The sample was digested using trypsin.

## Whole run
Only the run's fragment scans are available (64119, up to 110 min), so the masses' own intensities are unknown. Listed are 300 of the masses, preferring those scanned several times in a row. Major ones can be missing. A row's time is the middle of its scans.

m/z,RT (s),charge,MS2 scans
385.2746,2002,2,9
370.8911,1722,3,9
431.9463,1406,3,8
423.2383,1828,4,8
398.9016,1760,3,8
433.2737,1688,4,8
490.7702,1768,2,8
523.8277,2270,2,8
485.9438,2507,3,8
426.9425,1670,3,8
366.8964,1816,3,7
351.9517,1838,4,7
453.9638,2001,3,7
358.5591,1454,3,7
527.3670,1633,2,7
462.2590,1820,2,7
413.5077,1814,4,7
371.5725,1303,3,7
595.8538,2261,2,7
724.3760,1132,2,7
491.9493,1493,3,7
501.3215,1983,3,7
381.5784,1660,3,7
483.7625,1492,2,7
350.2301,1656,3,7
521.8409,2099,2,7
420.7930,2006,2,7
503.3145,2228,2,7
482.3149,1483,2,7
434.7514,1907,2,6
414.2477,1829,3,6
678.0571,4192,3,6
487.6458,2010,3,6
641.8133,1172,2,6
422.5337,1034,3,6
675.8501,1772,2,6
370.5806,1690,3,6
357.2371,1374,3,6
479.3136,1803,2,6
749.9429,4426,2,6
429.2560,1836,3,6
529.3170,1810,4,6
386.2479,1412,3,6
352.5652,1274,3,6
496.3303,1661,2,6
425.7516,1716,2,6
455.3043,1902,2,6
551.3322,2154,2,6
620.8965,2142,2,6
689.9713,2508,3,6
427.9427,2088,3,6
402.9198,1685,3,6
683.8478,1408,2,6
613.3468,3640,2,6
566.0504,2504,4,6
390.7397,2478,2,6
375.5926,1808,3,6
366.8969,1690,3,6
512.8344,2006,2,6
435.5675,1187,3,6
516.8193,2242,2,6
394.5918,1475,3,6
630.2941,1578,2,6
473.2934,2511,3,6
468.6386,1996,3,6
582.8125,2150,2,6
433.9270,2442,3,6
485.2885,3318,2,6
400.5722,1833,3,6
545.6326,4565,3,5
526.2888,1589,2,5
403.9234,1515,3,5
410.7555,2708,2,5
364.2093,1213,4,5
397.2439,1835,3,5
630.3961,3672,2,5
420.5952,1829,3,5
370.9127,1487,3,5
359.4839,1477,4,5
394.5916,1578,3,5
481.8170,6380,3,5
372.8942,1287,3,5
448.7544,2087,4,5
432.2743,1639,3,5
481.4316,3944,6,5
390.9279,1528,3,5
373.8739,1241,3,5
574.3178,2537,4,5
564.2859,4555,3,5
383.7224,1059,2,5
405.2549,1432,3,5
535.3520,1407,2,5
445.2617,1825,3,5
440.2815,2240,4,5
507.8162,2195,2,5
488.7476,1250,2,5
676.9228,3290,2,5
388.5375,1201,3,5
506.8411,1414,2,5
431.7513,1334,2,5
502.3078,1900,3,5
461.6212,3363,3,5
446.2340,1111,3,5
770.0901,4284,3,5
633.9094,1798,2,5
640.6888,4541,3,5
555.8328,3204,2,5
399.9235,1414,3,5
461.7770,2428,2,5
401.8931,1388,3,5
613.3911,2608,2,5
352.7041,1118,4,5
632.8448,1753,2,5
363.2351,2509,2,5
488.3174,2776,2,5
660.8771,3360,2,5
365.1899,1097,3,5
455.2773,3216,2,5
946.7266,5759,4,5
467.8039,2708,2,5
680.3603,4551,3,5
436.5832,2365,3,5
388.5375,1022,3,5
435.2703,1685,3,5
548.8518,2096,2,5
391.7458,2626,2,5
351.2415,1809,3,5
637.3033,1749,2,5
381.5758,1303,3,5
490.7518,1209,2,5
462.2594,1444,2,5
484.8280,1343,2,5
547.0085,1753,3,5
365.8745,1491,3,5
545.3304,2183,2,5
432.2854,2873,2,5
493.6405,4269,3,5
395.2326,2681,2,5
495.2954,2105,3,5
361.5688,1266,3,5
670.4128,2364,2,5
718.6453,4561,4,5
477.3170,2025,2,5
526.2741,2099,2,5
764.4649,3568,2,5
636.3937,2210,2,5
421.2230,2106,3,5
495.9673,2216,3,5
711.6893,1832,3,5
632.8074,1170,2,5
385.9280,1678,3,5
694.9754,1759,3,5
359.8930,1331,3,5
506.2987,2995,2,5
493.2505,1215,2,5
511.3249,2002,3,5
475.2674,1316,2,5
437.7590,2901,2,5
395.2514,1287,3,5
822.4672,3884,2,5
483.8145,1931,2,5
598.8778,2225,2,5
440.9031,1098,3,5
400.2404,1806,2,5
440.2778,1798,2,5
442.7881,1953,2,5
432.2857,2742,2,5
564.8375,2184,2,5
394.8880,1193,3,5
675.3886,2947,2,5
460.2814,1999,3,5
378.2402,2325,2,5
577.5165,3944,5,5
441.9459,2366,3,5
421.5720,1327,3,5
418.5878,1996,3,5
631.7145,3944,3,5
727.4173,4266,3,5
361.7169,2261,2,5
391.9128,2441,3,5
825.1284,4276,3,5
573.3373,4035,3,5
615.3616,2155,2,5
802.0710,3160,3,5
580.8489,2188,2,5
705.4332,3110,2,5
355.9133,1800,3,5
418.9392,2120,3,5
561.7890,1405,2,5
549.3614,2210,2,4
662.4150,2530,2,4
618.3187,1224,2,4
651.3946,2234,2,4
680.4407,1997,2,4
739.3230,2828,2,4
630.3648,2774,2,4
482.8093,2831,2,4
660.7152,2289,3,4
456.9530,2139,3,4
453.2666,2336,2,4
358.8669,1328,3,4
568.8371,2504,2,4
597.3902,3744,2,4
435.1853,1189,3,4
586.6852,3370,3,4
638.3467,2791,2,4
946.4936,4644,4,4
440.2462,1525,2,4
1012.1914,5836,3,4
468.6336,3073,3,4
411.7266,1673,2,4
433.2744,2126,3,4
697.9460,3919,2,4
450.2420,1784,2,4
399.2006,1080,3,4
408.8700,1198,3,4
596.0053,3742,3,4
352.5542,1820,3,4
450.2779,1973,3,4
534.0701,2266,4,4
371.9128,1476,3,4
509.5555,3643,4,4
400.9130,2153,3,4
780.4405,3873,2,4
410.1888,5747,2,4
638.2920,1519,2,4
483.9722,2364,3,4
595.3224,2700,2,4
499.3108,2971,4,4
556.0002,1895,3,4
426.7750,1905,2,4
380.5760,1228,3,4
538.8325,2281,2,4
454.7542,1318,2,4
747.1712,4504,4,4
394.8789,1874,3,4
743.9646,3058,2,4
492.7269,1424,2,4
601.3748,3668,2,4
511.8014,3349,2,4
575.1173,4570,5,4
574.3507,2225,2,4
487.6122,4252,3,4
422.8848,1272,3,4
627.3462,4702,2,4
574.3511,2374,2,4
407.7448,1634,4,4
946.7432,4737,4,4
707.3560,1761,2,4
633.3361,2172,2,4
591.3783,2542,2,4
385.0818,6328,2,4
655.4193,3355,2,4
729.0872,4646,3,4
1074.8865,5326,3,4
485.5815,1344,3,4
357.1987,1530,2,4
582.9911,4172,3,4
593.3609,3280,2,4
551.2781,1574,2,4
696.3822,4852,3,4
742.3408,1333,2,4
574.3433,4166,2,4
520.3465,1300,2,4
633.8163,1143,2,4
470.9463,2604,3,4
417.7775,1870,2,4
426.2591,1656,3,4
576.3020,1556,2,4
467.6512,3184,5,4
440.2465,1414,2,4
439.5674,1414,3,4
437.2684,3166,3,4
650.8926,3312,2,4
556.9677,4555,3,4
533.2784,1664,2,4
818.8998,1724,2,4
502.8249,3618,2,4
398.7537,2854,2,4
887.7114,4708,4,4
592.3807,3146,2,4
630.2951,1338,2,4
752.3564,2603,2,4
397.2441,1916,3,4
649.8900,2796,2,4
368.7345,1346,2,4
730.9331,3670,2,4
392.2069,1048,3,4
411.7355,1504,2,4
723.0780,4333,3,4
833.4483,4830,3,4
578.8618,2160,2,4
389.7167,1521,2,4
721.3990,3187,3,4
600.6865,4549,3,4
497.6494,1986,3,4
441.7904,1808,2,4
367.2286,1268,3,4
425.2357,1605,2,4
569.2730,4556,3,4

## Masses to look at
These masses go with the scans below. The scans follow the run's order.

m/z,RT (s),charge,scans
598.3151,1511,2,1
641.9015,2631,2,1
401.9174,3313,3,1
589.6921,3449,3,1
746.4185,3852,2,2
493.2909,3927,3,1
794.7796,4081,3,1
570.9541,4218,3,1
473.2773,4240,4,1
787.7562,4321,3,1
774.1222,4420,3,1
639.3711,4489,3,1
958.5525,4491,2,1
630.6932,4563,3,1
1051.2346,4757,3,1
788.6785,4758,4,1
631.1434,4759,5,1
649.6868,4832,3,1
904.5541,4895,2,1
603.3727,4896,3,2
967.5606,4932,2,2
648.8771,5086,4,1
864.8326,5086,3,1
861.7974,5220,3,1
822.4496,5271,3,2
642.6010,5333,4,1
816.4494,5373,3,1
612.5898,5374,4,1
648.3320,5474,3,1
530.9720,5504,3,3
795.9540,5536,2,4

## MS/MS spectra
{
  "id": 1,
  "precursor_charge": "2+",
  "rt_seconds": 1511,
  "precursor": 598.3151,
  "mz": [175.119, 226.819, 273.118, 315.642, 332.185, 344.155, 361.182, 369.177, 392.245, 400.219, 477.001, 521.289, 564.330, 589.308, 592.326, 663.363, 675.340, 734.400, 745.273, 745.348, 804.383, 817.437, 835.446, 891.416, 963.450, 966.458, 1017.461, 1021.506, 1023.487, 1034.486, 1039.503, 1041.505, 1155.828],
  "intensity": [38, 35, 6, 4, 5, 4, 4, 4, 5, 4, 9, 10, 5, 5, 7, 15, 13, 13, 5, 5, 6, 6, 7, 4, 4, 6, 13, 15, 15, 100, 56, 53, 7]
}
Top hit: [TMTpro]-SEAAATADR
Conf.: very high
Ion assignments: y1+ +R 175.119 | y3+ +AD 361.182 | y7+ 675.340 | y8+ +E 804.383 | b1+ +[TMTpro]-S 392.245 | b2+ +E 521.289 | b3+ +A 592.326 | b4+ +A 663.363 | b5+ +A 734.400 | b6+ +T 835.446 | b8+ +AD 1021.506 | y2-NH3+ 273.118 | y3-NH3+ 344.155 | b6-H2O+ 817.437 | a3+ 564.330 | precursor-H2O++ 589.308

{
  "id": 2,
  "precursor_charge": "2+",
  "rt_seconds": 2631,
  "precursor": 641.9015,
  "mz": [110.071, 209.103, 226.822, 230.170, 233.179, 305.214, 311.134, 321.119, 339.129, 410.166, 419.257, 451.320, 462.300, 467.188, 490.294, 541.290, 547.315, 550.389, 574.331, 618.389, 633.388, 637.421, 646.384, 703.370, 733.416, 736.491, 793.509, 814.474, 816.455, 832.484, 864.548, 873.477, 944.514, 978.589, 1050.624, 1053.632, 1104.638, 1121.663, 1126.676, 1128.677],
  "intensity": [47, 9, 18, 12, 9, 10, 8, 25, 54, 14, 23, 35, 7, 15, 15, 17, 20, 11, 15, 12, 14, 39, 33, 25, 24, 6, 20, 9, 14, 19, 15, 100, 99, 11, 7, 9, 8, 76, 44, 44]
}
Top hit: [TMTpro]-NAGVSVK[TMTpro]
Conf.: very high
Ion assignments: y1+ +K[TMTpro] 451.320 | y2+ +V 550.389 | y3+ +S 637.421 | y4+ +V 736.491 | y5+ +G 793.509 | y6+ +A 864.548 | b1+ +[TMTpro]-N 419.257 | b2+ +A 490.294 | b3+ +G 547.315 | b4+ +V 646.384 | b5+ +S 733.416 | b6+ +V 832.484 | b6-H2O+ 814.474 | a2+ 462.300 | a4+ 618.389 | precursor-NH3++ 633.388 | tag ion 305.214

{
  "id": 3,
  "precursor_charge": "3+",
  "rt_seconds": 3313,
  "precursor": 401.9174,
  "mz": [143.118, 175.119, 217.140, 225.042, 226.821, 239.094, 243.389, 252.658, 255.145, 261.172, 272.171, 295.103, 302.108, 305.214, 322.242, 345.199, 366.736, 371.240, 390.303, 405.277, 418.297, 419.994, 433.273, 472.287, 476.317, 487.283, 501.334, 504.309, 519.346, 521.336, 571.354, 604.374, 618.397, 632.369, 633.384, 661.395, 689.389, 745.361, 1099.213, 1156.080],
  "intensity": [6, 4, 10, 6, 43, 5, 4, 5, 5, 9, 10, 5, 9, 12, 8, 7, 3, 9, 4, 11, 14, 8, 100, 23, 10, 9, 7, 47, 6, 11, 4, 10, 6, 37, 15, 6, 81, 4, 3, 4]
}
Top hit: [TMTpro]-ITNVTVPR
Conf.: very high
Ion assignments: y1+ +R 175.119 | y2+ +P 272.171 | y3+ +V 371.240 | y4+ +T 472.287 | y5+ +V 571.354 | b1+ +[TMTpro]-I 418.297 | b2+ +T 519.346 | b3+ +N 633.384 | y2-NH3+ 255.145 | b2-H2O+ 501.334 | a1+ 390.303 | tag ion 305.214

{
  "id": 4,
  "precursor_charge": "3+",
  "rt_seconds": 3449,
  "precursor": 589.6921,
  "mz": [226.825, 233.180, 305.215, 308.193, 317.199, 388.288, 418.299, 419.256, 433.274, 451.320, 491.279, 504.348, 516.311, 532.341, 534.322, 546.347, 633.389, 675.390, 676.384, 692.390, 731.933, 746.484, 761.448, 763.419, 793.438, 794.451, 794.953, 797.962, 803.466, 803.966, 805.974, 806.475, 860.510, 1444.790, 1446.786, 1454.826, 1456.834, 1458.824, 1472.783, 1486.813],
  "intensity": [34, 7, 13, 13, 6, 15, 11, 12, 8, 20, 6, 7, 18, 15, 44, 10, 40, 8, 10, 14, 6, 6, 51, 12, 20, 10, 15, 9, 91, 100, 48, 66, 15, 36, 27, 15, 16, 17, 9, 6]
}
Top hit: [TMTpro]-LEESLQGVK[TMTpro]R
Conf.: high
Ion assignments: y7++ 546.347 | y9++ +EE 675.390 | b1+ +[TMTpro]-L 418.299 | b3+ +EE 676.384 | b4+ +S 763.419 | y4-NH3+ 746.484 | tag ion 305.215

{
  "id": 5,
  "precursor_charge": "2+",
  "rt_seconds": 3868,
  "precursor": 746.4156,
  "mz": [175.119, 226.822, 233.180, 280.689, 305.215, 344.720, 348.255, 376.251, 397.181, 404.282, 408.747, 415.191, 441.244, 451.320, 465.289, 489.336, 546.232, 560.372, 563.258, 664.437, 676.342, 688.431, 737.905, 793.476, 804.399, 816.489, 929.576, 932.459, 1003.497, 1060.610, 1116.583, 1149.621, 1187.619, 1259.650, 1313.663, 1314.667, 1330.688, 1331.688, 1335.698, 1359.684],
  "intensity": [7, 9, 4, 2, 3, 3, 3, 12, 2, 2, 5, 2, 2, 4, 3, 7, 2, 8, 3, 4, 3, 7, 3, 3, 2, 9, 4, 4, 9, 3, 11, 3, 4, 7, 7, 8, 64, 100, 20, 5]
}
Top hit: [TMTpro]-ALAQQLMQER
Conf.: very high
Ion assignments: y1+ +R 175.119 | y4+ +MQE 563.258 | y5+ +L 676.342 | y6+ +Q 804.399 | y7+ +Q 932.459 | y8+ +A 1003.497 | y9+ +L 1116.583 | b1+ +[TMTpro]-A 376.251 | b2+ +L 489.336 | b3+ +A 560.372 | b4+ +Q 688.431 | b5+ +Q 816.489 | b6+ +L 929.576 | b7+ +M 1060.610 | y3-NH3+ 415.191 | y4-NH3+ 546.232 | a1+ 348.255 | precursor-NH3++ 737.905 | internal LAQQ 441.244 | tag ion 305.215

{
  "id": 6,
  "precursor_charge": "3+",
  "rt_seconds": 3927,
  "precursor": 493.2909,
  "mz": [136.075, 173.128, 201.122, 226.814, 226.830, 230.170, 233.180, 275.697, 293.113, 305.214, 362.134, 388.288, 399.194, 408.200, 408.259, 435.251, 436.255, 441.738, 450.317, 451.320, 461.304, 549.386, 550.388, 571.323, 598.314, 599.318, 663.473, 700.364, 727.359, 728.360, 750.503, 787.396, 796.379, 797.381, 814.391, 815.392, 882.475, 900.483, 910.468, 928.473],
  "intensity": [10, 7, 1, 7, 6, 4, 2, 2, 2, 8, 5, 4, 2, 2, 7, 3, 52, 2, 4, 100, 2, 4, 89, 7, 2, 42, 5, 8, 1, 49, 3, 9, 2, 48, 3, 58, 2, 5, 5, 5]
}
Top hit: [TMTpro]-MYESIVK[TMTpro]
Conf.: very high
Ion assignments: y1+ +K[TMTpro] 451.320 | y2+ +V 550.388 | y2++ 275.697 | y3+ +I 663.473 | y4+ +S 750.503 | b1+ +[TMTpro]-M 436.255 | b2+ +Y 599.318 | b3+ +E 728.360 | b4+ +S 815.392 | b5+ +I 928.473 | b4-H2O+ 797.381 | b5-H2O+ 910.468 | a1+ 408.259 | a2+ 571.323 | a3+ 700.364 | a4+ 787.396 | a5+ 900.483 | internal SI-CO 173.128 | internal SI 201.122 | internal YE 293.113 | imm(Y) 136.075 | tag ion 305.214

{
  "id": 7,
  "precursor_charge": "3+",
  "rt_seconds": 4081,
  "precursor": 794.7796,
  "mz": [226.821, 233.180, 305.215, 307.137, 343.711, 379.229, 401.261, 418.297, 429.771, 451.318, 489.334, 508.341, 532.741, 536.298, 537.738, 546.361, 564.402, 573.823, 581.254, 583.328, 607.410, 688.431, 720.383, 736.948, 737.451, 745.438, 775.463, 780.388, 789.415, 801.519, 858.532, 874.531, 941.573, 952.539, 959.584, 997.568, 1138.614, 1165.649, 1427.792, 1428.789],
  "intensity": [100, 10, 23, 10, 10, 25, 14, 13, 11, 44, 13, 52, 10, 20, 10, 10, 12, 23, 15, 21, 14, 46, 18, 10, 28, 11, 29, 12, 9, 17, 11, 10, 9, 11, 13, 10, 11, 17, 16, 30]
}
Top hit: [TMTpro]-IQGTAVSNAAPAN[Deamidated]GNFLK[TMTpro]
Conf.: low
Other possibilities: [TMTpro]-IQGTAVSNAAPANGN[Deamidated]FLK[TMTpro], very low
Ion assignments (first sequence): y1+ +K[TMTpro] 451.318 | y2+ +L 564.402 | y6+ 997.568 | y8+ +PA 1165.649 | y8++ 583.328 | b1+ +[TMTpro]-I 418.297 | b2+ +Q 546.361 | b5+ +GTA 775.463 | b6+ +V 874.531 | tag ion 305.215

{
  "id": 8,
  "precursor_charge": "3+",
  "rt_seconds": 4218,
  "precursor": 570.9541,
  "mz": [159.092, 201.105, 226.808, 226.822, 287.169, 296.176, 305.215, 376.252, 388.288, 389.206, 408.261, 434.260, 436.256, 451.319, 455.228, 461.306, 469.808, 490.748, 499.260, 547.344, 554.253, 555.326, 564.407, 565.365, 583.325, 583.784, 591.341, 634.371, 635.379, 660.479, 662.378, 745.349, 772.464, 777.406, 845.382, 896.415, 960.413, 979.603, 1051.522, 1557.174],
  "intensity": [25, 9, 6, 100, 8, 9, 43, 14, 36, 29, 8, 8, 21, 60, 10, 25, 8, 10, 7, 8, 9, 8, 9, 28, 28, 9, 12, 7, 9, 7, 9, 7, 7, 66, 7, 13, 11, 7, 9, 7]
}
Top hit: [TMTpro]-MFM[Oxidation]DDWNK[TMTpro]
Conf.: very high
Ion assignments: y1+ +K[TMTpro] 451.319 | y2+ +N 565.365 | b1+ +[TMTpro]-M 436.256 | b2+ +F 583.325 | b4+ +M[Oxidation]D 845.382 | b5+ +D 960.413 | b5-CH4SO+ 896.415 | a1+ 408.261 | a2+ 555.326 | imm(W) 159.092 | tag ion 305.215

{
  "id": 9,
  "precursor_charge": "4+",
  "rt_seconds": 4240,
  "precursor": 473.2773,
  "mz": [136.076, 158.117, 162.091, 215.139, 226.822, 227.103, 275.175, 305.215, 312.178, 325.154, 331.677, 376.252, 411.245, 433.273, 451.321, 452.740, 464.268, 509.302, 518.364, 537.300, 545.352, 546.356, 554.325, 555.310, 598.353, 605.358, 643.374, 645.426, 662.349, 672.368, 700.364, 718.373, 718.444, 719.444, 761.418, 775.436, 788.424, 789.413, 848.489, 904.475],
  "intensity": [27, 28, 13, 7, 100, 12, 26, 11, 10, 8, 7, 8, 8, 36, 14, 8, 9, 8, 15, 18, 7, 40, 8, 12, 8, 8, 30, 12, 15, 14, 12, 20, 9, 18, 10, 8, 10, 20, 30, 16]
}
Top hit: [TMTpro]-AGLVELVEINHVHR
Conf.: very high
Ion assignments: y2+ +HR 312.178 | y3+ +V 411.245 | y5+ +NH 662.349 | y5++ 331.677 | y6+ +I 775.436 | y7+ +E 904.475 | y7++ 452.740 | b1+ +[TMTpro]-A 376.252 | b2+ +G 433.273 | b3+ +L 546.356 | b4+ +V 645.426 | a3+ 518.364 | tag ion 305.215

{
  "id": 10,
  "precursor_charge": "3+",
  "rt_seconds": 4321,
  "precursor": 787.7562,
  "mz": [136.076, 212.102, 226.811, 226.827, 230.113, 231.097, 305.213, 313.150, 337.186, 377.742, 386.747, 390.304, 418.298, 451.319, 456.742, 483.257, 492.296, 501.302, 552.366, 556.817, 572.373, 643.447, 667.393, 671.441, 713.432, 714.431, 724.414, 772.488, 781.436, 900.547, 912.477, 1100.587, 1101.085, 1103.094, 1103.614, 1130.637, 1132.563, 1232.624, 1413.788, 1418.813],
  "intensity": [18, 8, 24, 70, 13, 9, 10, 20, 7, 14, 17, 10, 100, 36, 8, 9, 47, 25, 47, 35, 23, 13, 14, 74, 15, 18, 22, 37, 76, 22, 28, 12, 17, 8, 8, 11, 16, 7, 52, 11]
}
Top hit: [TMTpro]-LPGVTQTEVGYMGGDTK[TMTpro]
Conf.: very high
Ion assignments: y1+ +K[TMTpro] 451.319 | y2+ +T 552.366 | y3+ +D 667.393 | y4+ +G 724.414 | y5+ +G 781.436 | y6+ +M 912.477 | y6++ 456.742 | y8+ +GY 1132.563 | b1+ +[TMTpro]-L 418.298 | b3+ +PG 572.373 | b4+ +V 671.441 | b5+ +T 772.488 | b6+ +Q 900.547 | b8+ +TE 1130.637 | a1+ 390.304 | a4+ 643.447 | internal TQ-H2O 212.102 | internal TQ 230.113 | internal TE 231.097 | internal PGVTQ 483.257 | imm(Y) 136.076 | tag ion 305.213

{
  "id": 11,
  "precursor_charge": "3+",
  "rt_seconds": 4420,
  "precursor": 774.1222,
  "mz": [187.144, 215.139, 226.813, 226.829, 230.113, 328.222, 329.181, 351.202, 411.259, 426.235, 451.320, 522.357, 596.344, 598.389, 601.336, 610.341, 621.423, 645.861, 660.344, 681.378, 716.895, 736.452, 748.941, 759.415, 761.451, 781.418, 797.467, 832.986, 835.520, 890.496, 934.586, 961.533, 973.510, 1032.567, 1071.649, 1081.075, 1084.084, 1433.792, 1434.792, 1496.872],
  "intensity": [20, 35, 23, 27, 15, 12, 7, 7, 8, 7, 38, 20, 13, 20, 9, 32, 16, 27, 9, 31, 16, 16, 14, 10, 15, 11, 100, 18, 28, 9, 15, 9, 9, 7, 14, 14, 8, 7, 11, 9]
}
Top hit: TLLTQVAPPGVTAHVVDVAK[TMTpro]
Conf.: very high
Ion assignments: y1+ +K[TMTpro] 451.320 | y2+ +A 522.357 | y3+ +V 621.423 | y4+ +D 736.452 | y5+ +V 835.520 | y6+ +V 934.586 | y7+ +H 1071.649 | y12+ 1496.872 | y12++ 748.941 | y13++ +P 797.467 | y14++ +A 832.986 | b2+ +TL 215.139 | b3+ +L 328.222 | b4-H2O+ 411.259 | b10-NH3+ 961.533 | a2+ 187.144 | internal TQ 230.113 | internal TQV 329.181 | internal PPGV 351.202 | internal PGVTA 426.235

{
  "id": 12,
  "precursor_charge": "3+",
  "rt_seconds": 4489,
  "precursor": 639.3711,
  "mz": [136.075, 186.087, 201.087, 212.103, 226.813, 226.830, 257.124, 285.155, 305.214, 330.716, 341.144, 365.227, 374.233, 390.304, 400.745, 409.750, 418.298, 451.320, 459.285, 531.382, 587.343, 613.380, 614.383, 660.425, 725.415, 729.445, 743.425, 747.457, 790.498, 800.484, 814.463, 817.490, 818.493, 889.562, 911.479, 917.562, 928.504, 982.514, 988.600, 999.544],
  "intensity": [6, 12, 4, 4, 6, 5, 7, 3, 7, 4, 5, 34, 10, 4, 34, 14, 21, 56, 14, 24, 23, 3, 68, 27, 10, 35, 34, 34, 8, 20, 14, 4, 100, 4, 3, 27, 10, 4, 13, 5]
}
Top hit: [TMTpro]-LIESAVANAEYK[TMTpro]
Conf.: very high
Ion assignments: y1+ +K[TMTpro] 451.320 | y2+ +Y 614.383 | y3+ +E 743.425 | y4+ +A 814.463 | y5+ +N 928.504 | y6+ +A 999.544 | b1+ +[TMTpro]-L 418.298 | b2+ +I 531.382 | b3+ +E 660.425 | b4+ +S 747.457 | b5+ +A 818.493 | b6+ +V 917.562 | b7+ +A 988.600 | y3-H2O+ 725.415 | y5-NH3+ 911.479 | y6-NH3+ 982.514 | b4-H2O+ 729.445 | b5-H2O+ 800.484 | a1+ 390.304 | a5+ 790.498 | a6+ 889.562 | internal AN 186.087 | internal AE 201.087 | internal ANA 257.124 | internal VAN 285.155 | imm(Y) 136.075 | tag ion 305.214

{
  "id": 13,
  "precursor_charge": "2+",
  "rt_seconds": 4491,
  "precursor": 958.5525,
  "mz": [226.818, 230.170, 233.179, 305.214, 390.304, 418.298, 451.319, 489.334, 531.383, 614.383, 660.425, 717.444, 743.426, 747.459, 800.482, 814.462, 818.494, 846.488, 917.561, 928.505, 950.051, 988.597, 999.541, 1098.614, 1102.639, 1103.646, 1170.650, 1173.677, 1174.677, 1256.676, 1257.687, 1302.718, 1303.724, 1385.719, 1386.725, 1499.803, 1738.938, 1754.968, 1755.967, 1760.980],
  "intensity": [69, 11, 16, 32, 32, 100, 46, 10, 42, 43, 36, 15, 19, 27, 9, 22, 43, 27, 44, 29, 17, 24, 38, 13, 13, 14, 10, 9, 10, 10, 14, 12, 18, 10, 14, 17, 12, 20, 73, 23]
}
Same neutral mass as scan 12, at another charge and at about the same time. Recurring here: scan 12's b6+, b7+, y1+, y2+, y3+, y4+, y5+ and y6+.
Top hit: [TMTpro]-LIESAVANAEYK[TMTpro]
Conf.: very high
Ion assignments: y1+ +K[TMTpro] 451.319 | y2+ +Y 614.383 | y3+ +E 743.426 | y4+ +A 814.462 | y5+ +N 928.505 | y6+ +A 999.541 | y7+ +V 1098.614 | y9+ +SA 1256.676 | y10+ +E 1385.719 | b1+ +[TMTpro]-L 418.298 | b2+ +I 531.383 | b3+ +E 660.425 | b4+ +S 747.459 | b5+ +A 818.494 | b6+ +V 917.561 | b7+ +A 988.597 | b8+ +N 1102.639 | b9+ +A 1173.677 | b10+ +E 1302.718 | b5-H2O+ 800.482 | a1+ 390.304 | tag ion 305.214 | b8+ M+1 1103.646 | b9+ M+1 1174.677 | y9+ M+1 1257.687 | b10+ M+1 1303.724 | y10+ M+1 1386.725

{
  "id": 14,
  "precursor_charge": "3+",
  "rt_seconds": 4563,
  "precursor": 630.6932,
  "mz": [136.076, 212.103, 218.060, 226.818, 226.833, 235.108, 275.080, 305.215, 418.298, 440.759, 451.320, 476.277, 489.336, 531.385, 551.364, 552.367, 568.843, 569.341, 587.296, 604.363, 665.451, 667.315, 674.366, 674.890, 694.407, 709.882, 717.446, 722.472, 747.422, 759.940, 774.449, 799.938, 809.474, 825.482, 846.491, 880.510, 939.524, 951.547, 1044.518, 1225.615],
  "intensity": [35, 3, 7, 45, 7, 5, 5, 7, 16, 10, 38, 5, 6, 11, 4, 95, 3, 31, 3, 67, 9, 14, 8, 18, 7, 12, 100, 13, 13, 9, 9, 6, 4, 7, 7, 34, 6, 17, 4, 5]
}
Top hit: [TMTpro]-IADIYANCGITK[TMTpro]
Conf.: very high
Ion assignments: y1+ +K[TMTpro] 451.320 | y2+ +T 552.367 | y3+ +I 665.451 | y4+ +G 722.472 | y5+ +C 825.482 | y6+ +N 939.524 | b1+ +[TMTpro]-I 418.298 | b2+ +A 489.336 | b3+ +D 604.363 | b4+ +I 717.446 | b5+ +Y 880.510 | b6+ +A 951.547 | b9+ +NCG 1225.615 | internal NC 218.060 | internal YA 235.108 | internal NCG 275.080 | imm(Y) 136.076 | tag ion 305.215

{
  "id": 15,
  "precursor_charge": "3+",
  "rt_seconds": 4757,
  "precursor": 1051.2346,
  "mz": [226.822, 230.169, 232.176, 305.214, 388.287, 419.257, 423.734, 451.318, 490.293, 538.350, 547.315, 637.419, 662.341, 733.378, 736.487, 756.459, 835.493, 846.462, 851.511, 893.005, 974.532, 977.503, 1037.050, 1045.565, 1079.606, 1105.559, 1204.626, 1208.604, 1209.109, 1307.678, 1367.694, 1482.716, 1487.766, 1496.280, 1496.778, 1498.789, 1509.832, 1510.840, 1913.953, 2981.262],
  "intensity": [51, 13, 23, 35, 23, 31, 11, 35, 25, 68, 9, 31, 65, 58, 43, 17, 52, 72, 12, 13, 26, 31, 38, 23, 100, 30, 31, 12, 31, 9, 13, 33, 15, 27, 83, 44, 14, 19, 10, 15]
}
Top hit: [TMTpro]-NAGDAIMQVYDGTK[TMTpro]PMDVVSK[TMTpro]
Conf.: very high
Ion assignments: y1+ +K[TMTpro] 451.318 | y2+ +S 538.350 | y3+ +V 637.419 | y4+ +V 736.487 | y5+ +D 851.511 | y7+ +PM 1079.606 | y8++ +K[TMTpro] 756.459 | y10++ +GT 835.493 | y11++ +D 893.005 | y12++ +Y 974.532 | b1+ +[TMTpro]-N 419.257 | b2+ +A 490.293 | b3+ +G 547.315 | b4+ +D 662.341 | b5+ +A 733.378 | b6+ +I 846.462 | b7+ +M 977.503 | b8+ +Q 1105.559 | b9+ +V 1204.626 | b10+ +Y 1367.694 | b11+ +D 1482.716 | b14++ +GTK[TMTpro] 1037.050 | b17++ +PMD 1208.604 | b19++ +VV 1307.678 | precursor-NH3+++ 1045.565 | tag ion 305.214 | b17++ M+1 1209.109

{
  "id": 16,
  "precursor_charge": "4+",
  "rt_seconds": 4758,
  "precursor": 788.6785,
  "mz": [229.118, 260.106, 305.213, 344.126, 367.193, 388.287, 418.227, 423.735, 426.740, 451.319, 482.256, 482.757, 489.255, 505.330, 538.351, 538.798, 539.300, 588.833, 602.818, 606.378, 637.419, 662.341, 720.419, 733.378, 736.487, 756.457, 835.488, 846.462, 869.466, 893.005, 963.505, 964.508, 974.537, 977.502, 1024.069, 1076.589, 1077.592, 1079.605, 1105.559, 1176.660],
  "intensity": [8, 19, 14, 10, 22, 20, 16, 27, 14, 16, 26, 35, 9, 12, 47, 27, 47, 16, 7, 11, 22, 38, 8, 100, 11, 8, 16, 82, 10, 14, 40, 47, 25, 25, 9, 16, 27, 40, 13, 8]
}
The same neutral mass as scan 15, at another charge and at about the same time. The peaks in common include that scan's y2+, y3+, y4+, y7+, y8++, y10++, y11++ and y12++.
Top hit: [TMTpro]-NAGDAIMQVYDGTK[TMTpro]PMDVVSK[TMTpro]
Conf.: very high
Ion assignments: y1+ +K[TMTpro] 451.319 | y2+ +S 538.351 | y3+ +V 637.419 | y4+ +V 736.487 | y7+ +PMD 1079.605 | y8++ +K[TMTpro] 756.457 | y10++ +GT 835.488 | y11++ +D 893.005 | y12++ +Y 974.537 | y13++ +V 1024.069 | b4+ 662.341 | b5+ +A 733.378 | b6+ +I 846.462 | b7+ +M 977.502 | b8+ +Q 1105.559 | internal MQ 260.106 | internal PMD 344.126 | tag ion 305.213

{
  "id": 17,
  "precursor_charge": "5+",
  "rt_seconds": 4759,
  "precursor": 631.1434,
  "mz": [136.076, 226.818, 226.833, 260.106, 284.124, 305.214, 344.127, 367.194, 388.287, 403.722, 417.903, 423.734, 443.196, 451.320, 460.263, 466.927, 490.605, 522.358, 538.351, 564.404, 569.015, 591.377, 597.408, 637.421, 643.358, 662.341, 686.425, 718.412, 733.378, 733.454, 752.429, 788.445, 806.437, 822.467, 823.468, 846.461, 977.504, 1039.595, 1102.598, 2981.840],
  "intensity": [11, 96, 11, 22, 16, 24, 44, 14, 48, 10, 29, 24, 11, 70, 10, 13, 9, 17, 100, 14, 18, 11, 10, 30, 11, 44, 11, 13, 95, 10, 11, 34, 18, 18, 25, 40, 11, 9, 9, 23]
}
Same neutral mass as scan 15, at another charge and at about the same time. Shared peaks include scan 15's b4+, b5+, b6+, b7+, y1+, y2+ and y3+.
Top hit: [TMTpro]-NAGDAIMQVYDGTK[TMTpro]PMDVVSK[TMTpro]
Conf.: high
Ion assignments: y1+ +K[TMTpro] 451.320 | y2+ +S 538.351 | y3+ +V 637.421 | b4+ 662.341 | b5+ +A 733.378 | b6+ +I 846.461 | b7+ +M 977.504 | internal PMD 344.127 | internal PMDV 443.196 | internal GTK[TMTpro] 591.377 | imm(Y) 136.076 | tag ion 305.214

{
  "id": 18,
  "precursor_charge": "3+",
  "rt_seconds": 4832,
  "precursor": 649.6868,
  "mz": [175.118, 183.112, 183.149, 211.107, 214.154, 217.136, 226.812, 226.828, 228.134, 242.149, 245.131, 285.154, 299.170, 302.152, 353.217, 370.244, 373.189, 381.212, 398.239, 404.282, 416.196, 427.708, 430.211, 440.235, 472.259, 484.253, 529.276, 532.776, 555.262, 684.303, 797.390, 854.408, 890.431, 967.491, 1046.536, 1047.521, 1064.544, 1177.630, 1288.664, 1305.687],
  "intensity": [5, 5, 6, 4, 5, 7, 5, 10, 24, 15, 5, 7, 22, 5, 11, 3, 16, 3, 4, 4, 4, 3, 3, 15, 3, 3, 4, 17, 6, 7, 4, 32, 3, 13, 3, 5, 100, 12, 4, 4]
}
Top hit: LNAVMIQIPIGLEDQHR
Conf.: very high
Ion assignments: y1+ +R 175.118 | y3+ +QH 440.235 | y4+ +D 555.262 | y5+ +E 684.303 | y6+ +L 797.390 | y7+ +G 854.408 | y7++ 427.708 | y8+ +I 967.491 | y8++ 484.253 | y9+ +P 1064.544 | y9++ 532.776 | y10+ +I 1177.630 | y11+ +Q 1305.687 | b2+ +LN 228.134 | b3+ +A 299.170 | b4+ +V 398.239 | b5+ +M 529.276 | y9-H2O+ 1046.536 | y9-NH3+ 1047.521 | y11-NH3+ 1288.664 | b2-NH3+ 211.107 | b4-NH3+ 381.212 | a4+ 370.244 | internal IQ-CO 214.154 | internal MI-CO 217.136 | internal IQ 242.149 | internal MI 245.131 | internal NAV 285.154 | internal AVM 302.152 | internal MIQ 373.189 | internal NAVM 416.196 | internal VMIQ 472.259

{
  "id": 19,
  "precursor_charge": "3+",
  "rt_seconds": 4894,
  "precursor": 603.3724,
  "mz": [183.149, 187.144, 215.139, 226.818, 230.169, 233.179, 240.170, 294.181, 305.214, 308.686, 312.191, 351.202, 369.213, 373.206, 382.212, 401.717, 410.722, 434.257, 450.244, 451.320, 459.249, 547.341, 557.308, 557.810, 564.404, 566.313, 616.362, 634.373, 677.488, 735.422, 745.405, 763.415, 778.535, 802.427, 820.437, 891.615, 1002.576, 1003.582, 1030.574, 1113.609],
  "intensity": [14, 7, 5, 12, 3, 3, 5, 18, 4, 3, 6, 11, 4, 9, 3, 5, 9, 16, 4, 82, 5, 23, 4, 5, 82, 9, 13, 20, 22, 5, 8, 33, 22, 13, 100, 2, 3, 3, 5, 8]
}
Top hit: [TMTpro]-ELSEGPITLIK[TMTpro]
Conf.: very high
Ion assignments: y1+ +K[TMTpro] 451.320 | y2+ +I 564.404 | y3+ +L 677.488 | y4+ +T 778.535 | y5+ +I 891.615 | b1+ +[TMTpro]-E 434.257 | b2+ +L 547.341 | b3+ +S 634.373 | b4+ +E 763.415 | b5+ +G 820.437 | b7+ +PI 1030.574 | b3-H2O+ 616.362 | b4-H2O+ 745.405 | b5-H2O+ 802.427 | b8-H2O+ 1113.609 | a4+ 735.422 | a7+ 1002.576 | internal IT-CO 187.144 | internal IT 215.139 | internal PIT-H2O 294.181 | internal PIT 312.191 | internal GPIT 369.213 | tag ion 305.214 | a7+ M+1 1003.582

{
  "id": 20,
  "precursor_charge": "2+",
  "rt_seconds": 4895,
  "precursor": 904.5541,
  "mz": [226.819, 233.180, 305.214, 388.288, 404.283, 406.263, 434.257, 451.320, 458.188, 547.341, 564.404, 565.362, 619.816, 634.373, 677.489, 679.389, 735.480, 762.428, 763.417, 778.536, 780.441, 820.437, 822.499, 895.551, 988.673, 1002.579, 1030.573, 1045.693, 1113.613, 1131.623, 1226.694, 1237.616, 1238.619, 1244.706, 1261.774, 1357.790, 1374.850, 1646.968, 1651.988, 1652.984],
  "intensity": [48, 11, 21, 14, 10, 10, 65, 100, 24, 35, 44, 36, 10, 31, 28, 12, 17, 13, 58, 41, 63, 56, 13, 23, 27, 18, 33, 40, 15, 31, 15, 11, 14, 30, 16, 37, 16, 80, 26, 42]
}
The same neutral mass as scan 19, at another charge and at about the same time. Shared peaks include that scan's b3+, b4+, b5+, b7+, y1+, y2+, y3+ and y4+.
Top hit: [TMTpro]-ELSEGPITLIK[TMTpro]
Conf.: very high
Ion assignments: y1+ +K[TMTpro] 451.320 | y2+ +I 564.404 | y3+ +L 677.489 | y4+ +T 778.536 | y6+ +PI 988.673 | y7+ +G 1045.693 | y9+ +SE 1261.774 | y10+ +L 1374.850 | b1+ +[TMTpro]-E 434.257 | b2+ +L 547.341 | b3+ +S 634.373 | b4+ +E 763.417 | b5+ +G 820.437 | b7+ +PI 1030.573 | b8+ +T 1131.623 | b9+ +L 1244.706 | b10+ +I 1357.790 | b8-H2O+ 1113.613 | b9-H2O+ 1226.694 | a1+ 406.263 | a7+ 1002.579 | precursor-H2O++ 895.551 | tag ion 305.214

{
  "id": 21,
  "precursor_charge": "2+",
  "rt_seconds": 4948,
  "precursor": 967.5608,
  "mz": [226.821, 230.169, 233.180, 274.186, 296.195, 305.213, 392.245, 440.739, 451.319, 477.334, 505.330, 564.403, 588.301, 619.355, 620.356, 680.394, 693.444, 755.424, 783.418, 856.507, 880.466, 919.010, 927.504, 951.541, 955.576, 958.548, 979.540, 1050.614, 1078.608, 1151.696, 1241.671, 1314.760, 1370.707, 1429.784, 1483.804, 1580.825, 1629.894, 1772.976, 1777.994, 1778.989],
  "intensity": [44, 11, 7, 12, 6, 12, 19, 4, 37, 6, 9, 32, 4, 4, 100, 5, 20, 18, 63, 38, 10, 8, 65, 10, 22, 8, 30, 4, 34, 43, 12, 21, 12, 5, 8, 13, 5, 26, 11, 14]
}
Top hit: [TMTpro]-SLDYPVVYELK[TMTpro]
Conf.: very high
Ion assignments: y1+ +K[TMTpro] 451.319 | y2+ +L 564.403 | y3+ +E 693.444 | y4+ +Y 856.507 | y5+ +V 955.576 | y7+ +PV 1151.696 | y8+ +Y 1314.760 | y9+ +D 1429.784 | b1+ +[TMTpro]-S 392.245 | b2+ +L 505.330 | b3+ +D 620.356 | b4+ +Y 783.418 | b5+ +P 880.466 | b6+ +V 979.540 | b7+ +V 1078.608 | b8+ +Y 1241.671 | b9+ +E 1370.707 | b10+ +L 1483.804 | a2+ 477.334 | a4+ 755.424 | a6+ 951.541 | a7+ 1050.614 | precursor-H2O++ 958.548 | internal PVV 296.195 | internal PVVYE 588.301 | tag ion 305.213

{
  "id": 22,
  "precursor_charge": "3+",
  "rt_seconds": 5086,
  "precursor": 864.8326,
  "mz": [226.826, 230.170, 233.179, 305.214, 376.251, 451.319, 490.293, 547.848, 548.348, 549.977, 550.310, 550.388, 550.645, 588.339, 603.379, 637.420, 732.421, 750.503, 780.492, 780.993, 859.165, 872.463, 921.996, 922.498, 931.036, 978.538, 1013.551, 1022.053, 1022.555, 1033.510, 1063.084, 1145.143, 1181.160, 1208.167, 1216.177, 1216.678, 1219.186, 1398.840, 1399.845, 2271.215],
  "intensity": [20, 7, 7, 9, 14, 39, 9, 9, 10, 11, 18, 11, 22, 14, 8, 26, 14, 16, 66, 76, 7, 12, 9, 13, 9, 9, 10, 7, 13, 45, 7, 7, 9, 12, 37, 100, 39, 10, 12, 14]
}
Top hit: [TMTpro]-ANLEGEDIREGLAAVISVK[TMTpro]
Conf.: very high
Ion assignments: y1+ +K[TMTpro] 451.319 | y2+ +V 550.388 | y3+ +S 637.420 | y4+ +I 750.503 | y12++ 780.492 | y15++ +GED 931.036 | b1+ +[TMTpro]-A 376.251 | b2+ +N 490.293 | b3+ +L 603.379 | b4+ +E 732.421 | b7+ +GED 1033.510 | b14++ 872.463 | b15++ +V 921.996 | b16++ +I 978.538 | b17++ +S 1022.053 | b18-NH3++ 1063.084 | precursor-NH3+++ 859.165 | tag ion 305.214 | y12++ M+1 780.993 | b15++ M+1 922.498 | b17++ M+1 1022.555

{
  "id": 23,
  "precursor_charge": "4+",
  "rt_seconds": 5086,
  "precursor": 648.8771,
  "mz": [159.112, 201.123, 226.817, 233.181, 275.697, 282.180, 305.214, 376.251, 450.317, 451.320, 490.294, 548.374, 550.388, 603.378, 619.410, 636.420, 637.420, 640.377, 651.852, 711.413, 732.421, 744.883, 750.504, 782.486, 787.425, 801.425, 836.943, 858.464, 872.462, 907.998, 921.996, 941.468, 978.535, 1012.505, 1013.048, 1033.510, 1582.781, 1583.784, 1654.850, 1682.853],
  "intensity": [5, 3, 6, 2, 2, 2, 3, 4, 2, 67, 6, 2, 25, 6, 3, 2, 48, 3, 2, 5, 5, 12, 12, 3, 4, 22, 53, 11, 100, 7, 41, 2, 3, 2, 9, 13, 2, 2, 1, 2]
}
The same neutral mass as scan 22, in a different charge state and at about the same time. The peaks in common include that scan's b7+, b14++, b15++, b16++, y1+, y2+, y3+ and y4+.
Top hit: [TMTpro]-ANLEGEDIREGLAAVISVK[TMTpro]
Conf.: very high
Ion assignments: y1+ +K[TMTpro] 451.320 | y2+ +V 550.388 | y2++ 275.697 | y3+ +S 637.420 | y4+ +I 750.504 | b1+ +[TMTpro]-A 376.251 | b2+ +N 490.294 | b3+ +L 603.378 | b4+ +E 732.421 | b7+ +GED 1033.510 | b9++ +IR 651.852 | b11++ +EG 744.883 | b12++ +L 801.425 | b13++ +A 836.943 | b14++ +A 872.462 | b15++ +V 921.996 | b16++ +I 978.535 | y3-H2O+ 619.410 | b17-H2O++ 1013.048 | internal IS 201.123 | tag ion 305.214

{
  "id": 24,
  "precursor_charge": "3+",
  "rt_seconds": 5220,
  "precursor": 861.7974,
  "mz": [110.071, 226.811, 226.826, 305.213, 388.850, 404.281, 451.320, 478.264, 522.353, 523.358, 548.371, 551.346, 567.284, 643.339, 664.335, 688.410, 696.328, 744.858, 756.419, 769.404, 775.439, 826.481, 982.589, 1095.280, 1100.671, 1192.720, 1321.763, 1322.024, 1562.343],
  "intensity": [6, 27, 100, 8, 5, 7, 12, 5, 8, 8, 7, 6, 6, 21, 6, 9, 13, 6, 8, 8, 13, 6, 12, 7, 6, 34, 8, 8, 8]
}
Top hit: [TMTpro]-VFHSPM[Oxidation]NEEPLLLIPEELR
Conf.: very high
Ion assignments: y5+ 643.339 | y6+ +I 756.419 | y8+ +LL 982.589 | y10+ +PL 1192.720 | y11+ +E 1321.763 | b1+ +[TMTpro]-V 404.281 | b2+ +F 551.346 | b3+ +H 688.410 | b4+ +S 775.439 | b7++ +PM[Oxidation]N 567.284 | b9++ +EE 696.328 | b10++ +P 744.858 | a2+ 523.358 | imm(H) 110.071 | tag ion 305.213

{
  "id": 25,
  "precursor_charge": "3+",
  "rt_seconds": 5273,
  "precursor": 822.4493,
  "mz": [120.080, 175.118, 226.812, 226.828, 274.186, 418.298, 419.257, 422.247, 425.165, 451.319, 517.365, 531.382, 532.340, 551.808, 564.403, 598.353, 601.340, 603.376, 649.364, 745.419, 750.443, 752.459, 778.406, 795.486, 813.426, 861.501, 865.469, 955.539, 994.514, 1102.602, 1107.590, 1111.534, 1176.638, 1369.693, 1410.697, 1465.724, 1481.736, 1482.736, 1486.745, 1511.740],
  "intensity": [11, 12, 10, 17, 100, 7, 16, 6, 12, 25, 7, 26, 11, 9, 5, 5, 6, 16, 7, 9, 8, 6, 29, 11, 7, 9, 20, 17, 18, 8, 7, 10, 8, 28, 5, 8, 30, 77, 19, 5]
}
Top hit: [TMTpro]-LVGESALSDLTQEAFM[Oxidation]K[TMTpro] isolated at M+2
Conf.: high
Ion assignments: y1+ +K[TMTpro] 451.319 | y2+ +M[Oxidation] 598.353 | y3+ +F 745.419 | b1+ +[TMTpro]-L 418.298 | b2+ +V 517.365 | b6+ 861.501 | b9+ +LSD 1176.638 | y4-CH4SO+ 752.459 | imm(F) 120.080

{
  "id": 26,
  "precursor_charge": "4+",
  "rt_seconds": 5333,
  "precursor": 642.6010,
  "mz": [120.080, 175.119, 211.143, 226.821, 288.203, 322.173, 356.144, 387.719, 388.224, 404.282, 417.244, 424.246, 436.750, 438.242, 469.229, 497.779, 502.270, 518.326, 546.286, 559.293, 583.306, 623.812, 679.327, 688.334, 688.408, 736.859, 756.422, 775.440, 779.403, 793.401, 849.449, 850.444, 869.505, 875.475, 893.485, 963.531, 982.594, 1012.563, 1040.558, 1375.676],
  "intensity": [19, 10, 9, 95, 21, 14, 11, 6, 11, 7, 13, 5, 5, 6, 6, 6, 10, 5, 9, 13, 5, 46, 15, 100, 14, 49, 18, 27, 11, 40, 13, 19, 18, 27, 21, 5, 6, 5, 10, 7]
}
Relative to scan 24, this peptide measures about 16.00 Da lighter. The peaks in common include that scan's b1+, b3+, b4+, y6+ and y8+. Shifted by that mass, divided by the ion's charge: that scan's b7++ to 559.293, b9++ to 688.334, b10++ to 736.859.
Top hit: [TMTpro]-VFHSPMNEEPLLLIPEELR
Conf.: very high
Ion assignments: y1+ +R 175.119 | y2+ +L 288.203 | y3+ +E 417.244 | y4+ +E 546.286 | y5++ +P 322.173 | y6+ +I 756.422 | y7+ +L 869.505 | y8+ +L 982.594 | b1+ +[TMTpro]-V 404.282 | b3+ +FH 688.408 | b4+ +S 775.440 | b4++ 388.224 | b5++ +P 436.750 | b6++ +M 502.270 | b7++ +N 559.293 | b8++ +E 623.812 | b9++ +E 688.334 | b10++ +P 736.859 | b11++ +L 793.401 | b9-H2O++ 679.327 | internal PL 211.143 | internal EEP 356.144 | internal EEPL 469.229 | imm(F) 120.080

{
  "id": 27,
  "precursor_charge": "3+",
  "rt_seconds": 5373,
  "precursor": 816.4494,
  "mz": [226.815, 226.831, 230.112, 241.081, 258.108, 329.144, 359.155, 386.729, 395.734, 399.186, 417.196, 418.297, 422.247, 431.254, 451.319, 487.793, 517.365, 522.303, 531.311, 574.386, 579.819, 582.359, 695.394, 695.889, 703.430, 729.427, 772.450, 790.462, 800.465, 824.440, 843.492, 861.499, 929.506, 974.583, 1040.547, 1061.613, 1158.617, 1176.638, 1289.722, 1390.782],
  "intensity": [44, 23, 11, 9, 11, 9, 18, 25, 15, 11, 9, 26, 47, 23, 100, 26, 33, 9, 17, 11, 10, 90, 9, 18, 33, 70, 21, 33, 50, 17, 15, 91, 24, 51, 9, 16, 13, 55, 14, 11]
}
Top hit: [TMTpro]-LVGESALSDLTQEAFMK[TMTpro]
Conf.: very high
Ion assignments: y1+ +K[TMTpro] 451.319 | y2+ +M 582.359 | y3+ +F 729.427 | y4+ +A 800.465 | y5+ +E 929.506 | y7+ +TQ 1158.617 | b1+ +[TMTpro]-L 418.297 | b2+ +V 517.365 | b3+ +G 574.386 | b4+ +E 703.430 | b5+ +S 790.462 | b6+ +A 861.499 | b7+ +L 974.583 | b8+ +S 1061.613 | b9+ +D 1176.638 | b10+ +L 1289.722 | b11+ +T 1390.782 | y6-NH3+ 1040.547 | b5-H2O+ 772.450 | b6-H2O+ 843.492 | internal TQ 230.112 | internal QE 258.108 | internal QEA 329.144 | internal TQE 359.155 | internal SDLT 417.196

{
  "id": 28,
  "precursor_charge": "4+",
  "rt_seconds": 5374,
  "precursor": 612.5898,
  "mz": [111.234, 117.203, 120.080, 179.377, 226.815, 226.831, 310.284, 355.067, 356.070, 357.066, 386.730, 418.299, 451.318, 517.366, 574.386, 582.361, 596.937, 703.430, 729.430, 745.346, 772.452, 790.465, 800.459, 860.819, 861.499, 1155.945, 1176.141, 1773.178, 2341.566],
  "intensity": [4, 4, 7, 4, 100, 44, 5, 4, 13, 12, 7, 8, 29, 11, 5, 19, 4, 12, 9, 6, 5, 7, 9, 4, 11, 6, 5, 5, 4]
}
The same neutral mass as scan 27, in a different charge state and at about the same time. The peaks in common include that scan's b3+, b4+, b5+, b6+, y1+, y2+, y3+ and y4+.
Top hit: [TMTpro]-LVGESALSDLTQEAFMK[TMTpro]
Conf.: very high
Ion assignments: y1+ +K[TMTpro] 451.318 | y2+ +M 582.361 | y3+ +F 729.430 | y4+ +A 800.459 | b1+ +[TMTpro]-L 418.299 | b2+ +V 517.366 | b3+ +G 574.386 | b4+ +E 703.430 | b5+ +S 790.465 | b6+ +A 861.499 | b5-H2O+ 772.452 | imm(F) 120.080

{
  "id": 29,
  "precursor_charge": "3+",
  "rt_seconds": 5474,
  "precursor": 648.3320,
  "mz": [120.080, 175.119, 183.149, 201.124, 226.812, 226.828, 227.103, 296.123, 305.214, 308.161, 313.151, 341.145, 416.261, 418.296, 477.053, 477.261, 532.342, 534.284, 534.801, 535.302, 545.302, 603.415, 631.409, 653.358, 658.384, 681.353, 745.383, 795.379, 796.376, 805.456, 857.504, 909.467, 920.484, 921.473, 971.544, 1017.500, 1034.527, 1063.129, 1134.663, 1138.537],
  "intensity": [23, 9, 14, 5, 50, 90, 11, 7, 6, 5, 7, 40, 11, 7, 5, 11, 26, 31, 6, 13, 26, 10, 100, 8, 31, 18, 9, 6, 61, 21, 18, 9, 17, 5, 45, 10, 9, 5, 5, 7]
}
Top hit: [TMTpro]-GDGFDLNDFLEQLR
Conf.: very high
Ion assignments: y1+ +R 175.119 | y3+ +QL 416.261 | y4+ +E 545.302 | y5+ +L 658.384 | y6+ +F 805.456 | y7+ +D 920.484 | y8+ +N 1034.527 | b2+ +[TMTpro]-GD 477.261 | b3+ +G 534.284 | b4+ +F 681.353 | b5+ +D 796.376 | b6+ +L 909.467 | b8+ +ND 1138.537 | y8-NH3+ 1017.500 | a4+ 653.358 | imm(F) 120.080 | tag ion 305.214

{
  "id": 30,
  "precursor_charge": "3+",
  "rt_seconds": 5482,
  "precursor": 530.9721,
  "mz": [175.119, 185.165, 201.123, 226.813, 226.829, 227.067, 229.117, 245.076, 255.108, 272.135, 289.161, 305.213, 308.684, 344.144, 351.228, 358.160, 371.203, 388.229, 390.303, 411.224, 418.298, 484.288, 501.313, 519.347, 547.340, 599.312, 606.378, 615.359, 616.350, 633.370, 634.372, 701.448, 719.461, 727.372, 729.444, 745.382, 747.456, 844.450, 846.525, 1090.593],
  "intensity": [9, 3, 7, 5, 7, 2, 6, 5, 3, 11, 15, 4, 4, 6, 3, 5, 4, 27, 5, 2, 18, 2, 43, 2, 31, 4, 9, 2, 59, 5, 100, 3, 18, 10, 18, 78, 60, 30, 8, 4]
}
Top hit: [TMTpro]-LESLVEDLVNR
Conf.: very high
Ion assignments: y1+ +R 175.119 | y2+ +N 289.161 | y3+ +V 388.229 | y4+ +L 501.313 | y6+ +ED 745.382 | y7+ +V 844.450 | b1+ +[TMTpro]-L 418.298 | b2+ +E 547.340 | b3+ +S 634.372 | b4+ +L 747.456 | b5+ +V 846.525 | b7+ +ED 1090.593 | y2-NH3+ 272.135 | y3-NH3+ 371.203 | y4-NH3+ 484.288 | y5-NH3+ 599.312 | y6-H2O+ 727.372 | b4-H2O+ 729.444 | a1+ 390.303 | a2+ 519.347 | a3+ 606.378 | a4+ 719.461 | internal SL 201.123 | internal ED-H2O 227.067 | internal VE 229.117 | internal ED 245.076 | internal VED 344.144 | internal EDL 358.160 | tag ion 305.213

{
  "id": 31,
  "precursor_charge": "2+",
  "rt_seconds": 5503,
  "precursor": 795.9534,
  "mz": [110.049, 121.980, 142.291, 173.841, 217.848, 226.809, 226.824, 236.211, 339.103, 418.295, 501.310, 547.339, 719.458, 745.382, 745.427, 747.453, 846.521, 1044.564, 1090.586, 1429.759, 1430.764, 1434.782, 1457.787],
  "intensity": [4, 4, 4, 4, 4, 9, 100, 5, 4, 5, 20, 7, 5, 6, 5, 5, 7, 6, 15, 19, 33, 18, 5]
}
Same neutral mass as scan 30, in a different charge state and at about the same time. Shared peaks include scan 30's b1+, b2+, b4+, b5+, b7+, y4+ and y6+.
Top hit: [TMTpro]-LESLVEDLVNR
Conf.: very high
Ion assignments: y4+ 501.310 | y6+ +ED 745.382 | y9+ +SLV 1044.564 | b1+ +[TMTpro]-L 418.295 | b2+ +E 547.339 | b4+ +SL 747.453 | b5+ +V 846.521 | b7+ +ED 1090.586 | a4+ 719.458

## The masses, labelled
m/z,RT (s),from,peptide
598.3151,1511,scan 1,[TMTpro]-SEAAATADR
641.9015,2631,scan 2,[TMTpro]-NAGVSVK[TMTpro]
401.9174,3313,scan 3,[TMTpro]-ITNVTVPR
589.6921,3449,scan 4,[TMTpro]-LEESLQGVK[TMTpro]R
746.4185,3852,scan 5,[TMTpro]-ALAQQLMQER
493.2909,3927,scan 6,[TMTpro]-MYESIVK[TMTpro]
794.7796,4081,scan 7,[TMTpro]-IQGTAVSNAAPAN[Deamidated]GNFLK[TMTpro] (uncertain)
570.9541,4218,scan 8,[TMTpro]-MFM[Oxidation]DDWNK[TMTpro]
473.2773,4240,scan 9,[TMTpro]-AGLVELVEINHVHR
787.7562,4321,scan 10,[TMTpro]-LPGVTQTEVGYMGGDTK[TMTpro]
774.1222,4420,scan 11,TLLTQVAPPGVTAHVVDVAK[TMTpro]
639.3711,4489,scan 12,[TMTpro]-LIESAVANAEYK[TMTpro]
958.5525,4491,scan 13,[TMTpro]-LIESAVANAEYK[TMTpro]
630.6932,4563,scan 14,[TMTpro]-IADIYANCGITK[TMTpro]
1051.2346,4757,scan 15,[TMTpro]-NAGDAIMQVYDGTK[TMTpro]PMDVVSK[TMTpro]
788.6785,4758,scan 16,[TMTpro]-NAGDAIMQVYDGTK[TMTpro]PMDVVSK[TMTpro]
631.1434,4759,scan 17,[TMTpro]-NAGDAIMQVYDGTK[TMTpro]PMDVVSK[TMTpro]
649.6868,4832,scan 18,LNAVMIQIPIGLEDQHR
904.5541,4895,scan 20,[TMTpro]-ELSEGPITLIK[TMTpro]
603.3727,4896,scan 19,[TMTpro]-ELSEGPITLIK[TMTpro]
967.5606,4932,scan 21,[TMTpro]-SLDYPVVYELK[TMTpro]
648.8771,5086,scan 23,[TMTpro]-ANLEGEDIREGLAAVISVK[TMTpro]
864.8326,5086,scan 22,[TMTpro]-ANLEGEDIREGLAAVISVK[TMTpro]
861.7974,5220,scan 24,[TMTpro]-VFHSPM[Oxidation]NEEPLLLIPEELR
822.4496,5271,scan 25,[TMTpro]-LVGESALSDLTQEAFM[Oxidation]K[TMTpro] isolated at M+2
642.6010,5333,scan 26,[TMTpro]-VFHSPMNEEPLLLIPEELR
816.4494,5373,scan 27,[TMTpro]-LVGESALSDLTQEAFMK[TMTpro]
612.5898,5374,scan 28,[TMTpro]-LVGESALSDLTQEAFMK[TMTpro]
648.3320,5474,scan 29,[TMTpro]-GDGFDLNDFLEQLR
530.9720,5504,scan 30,[TMTpro]-LESLVEDLVNR
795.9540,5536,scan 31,[TMTpro]-LESLVEDLVNR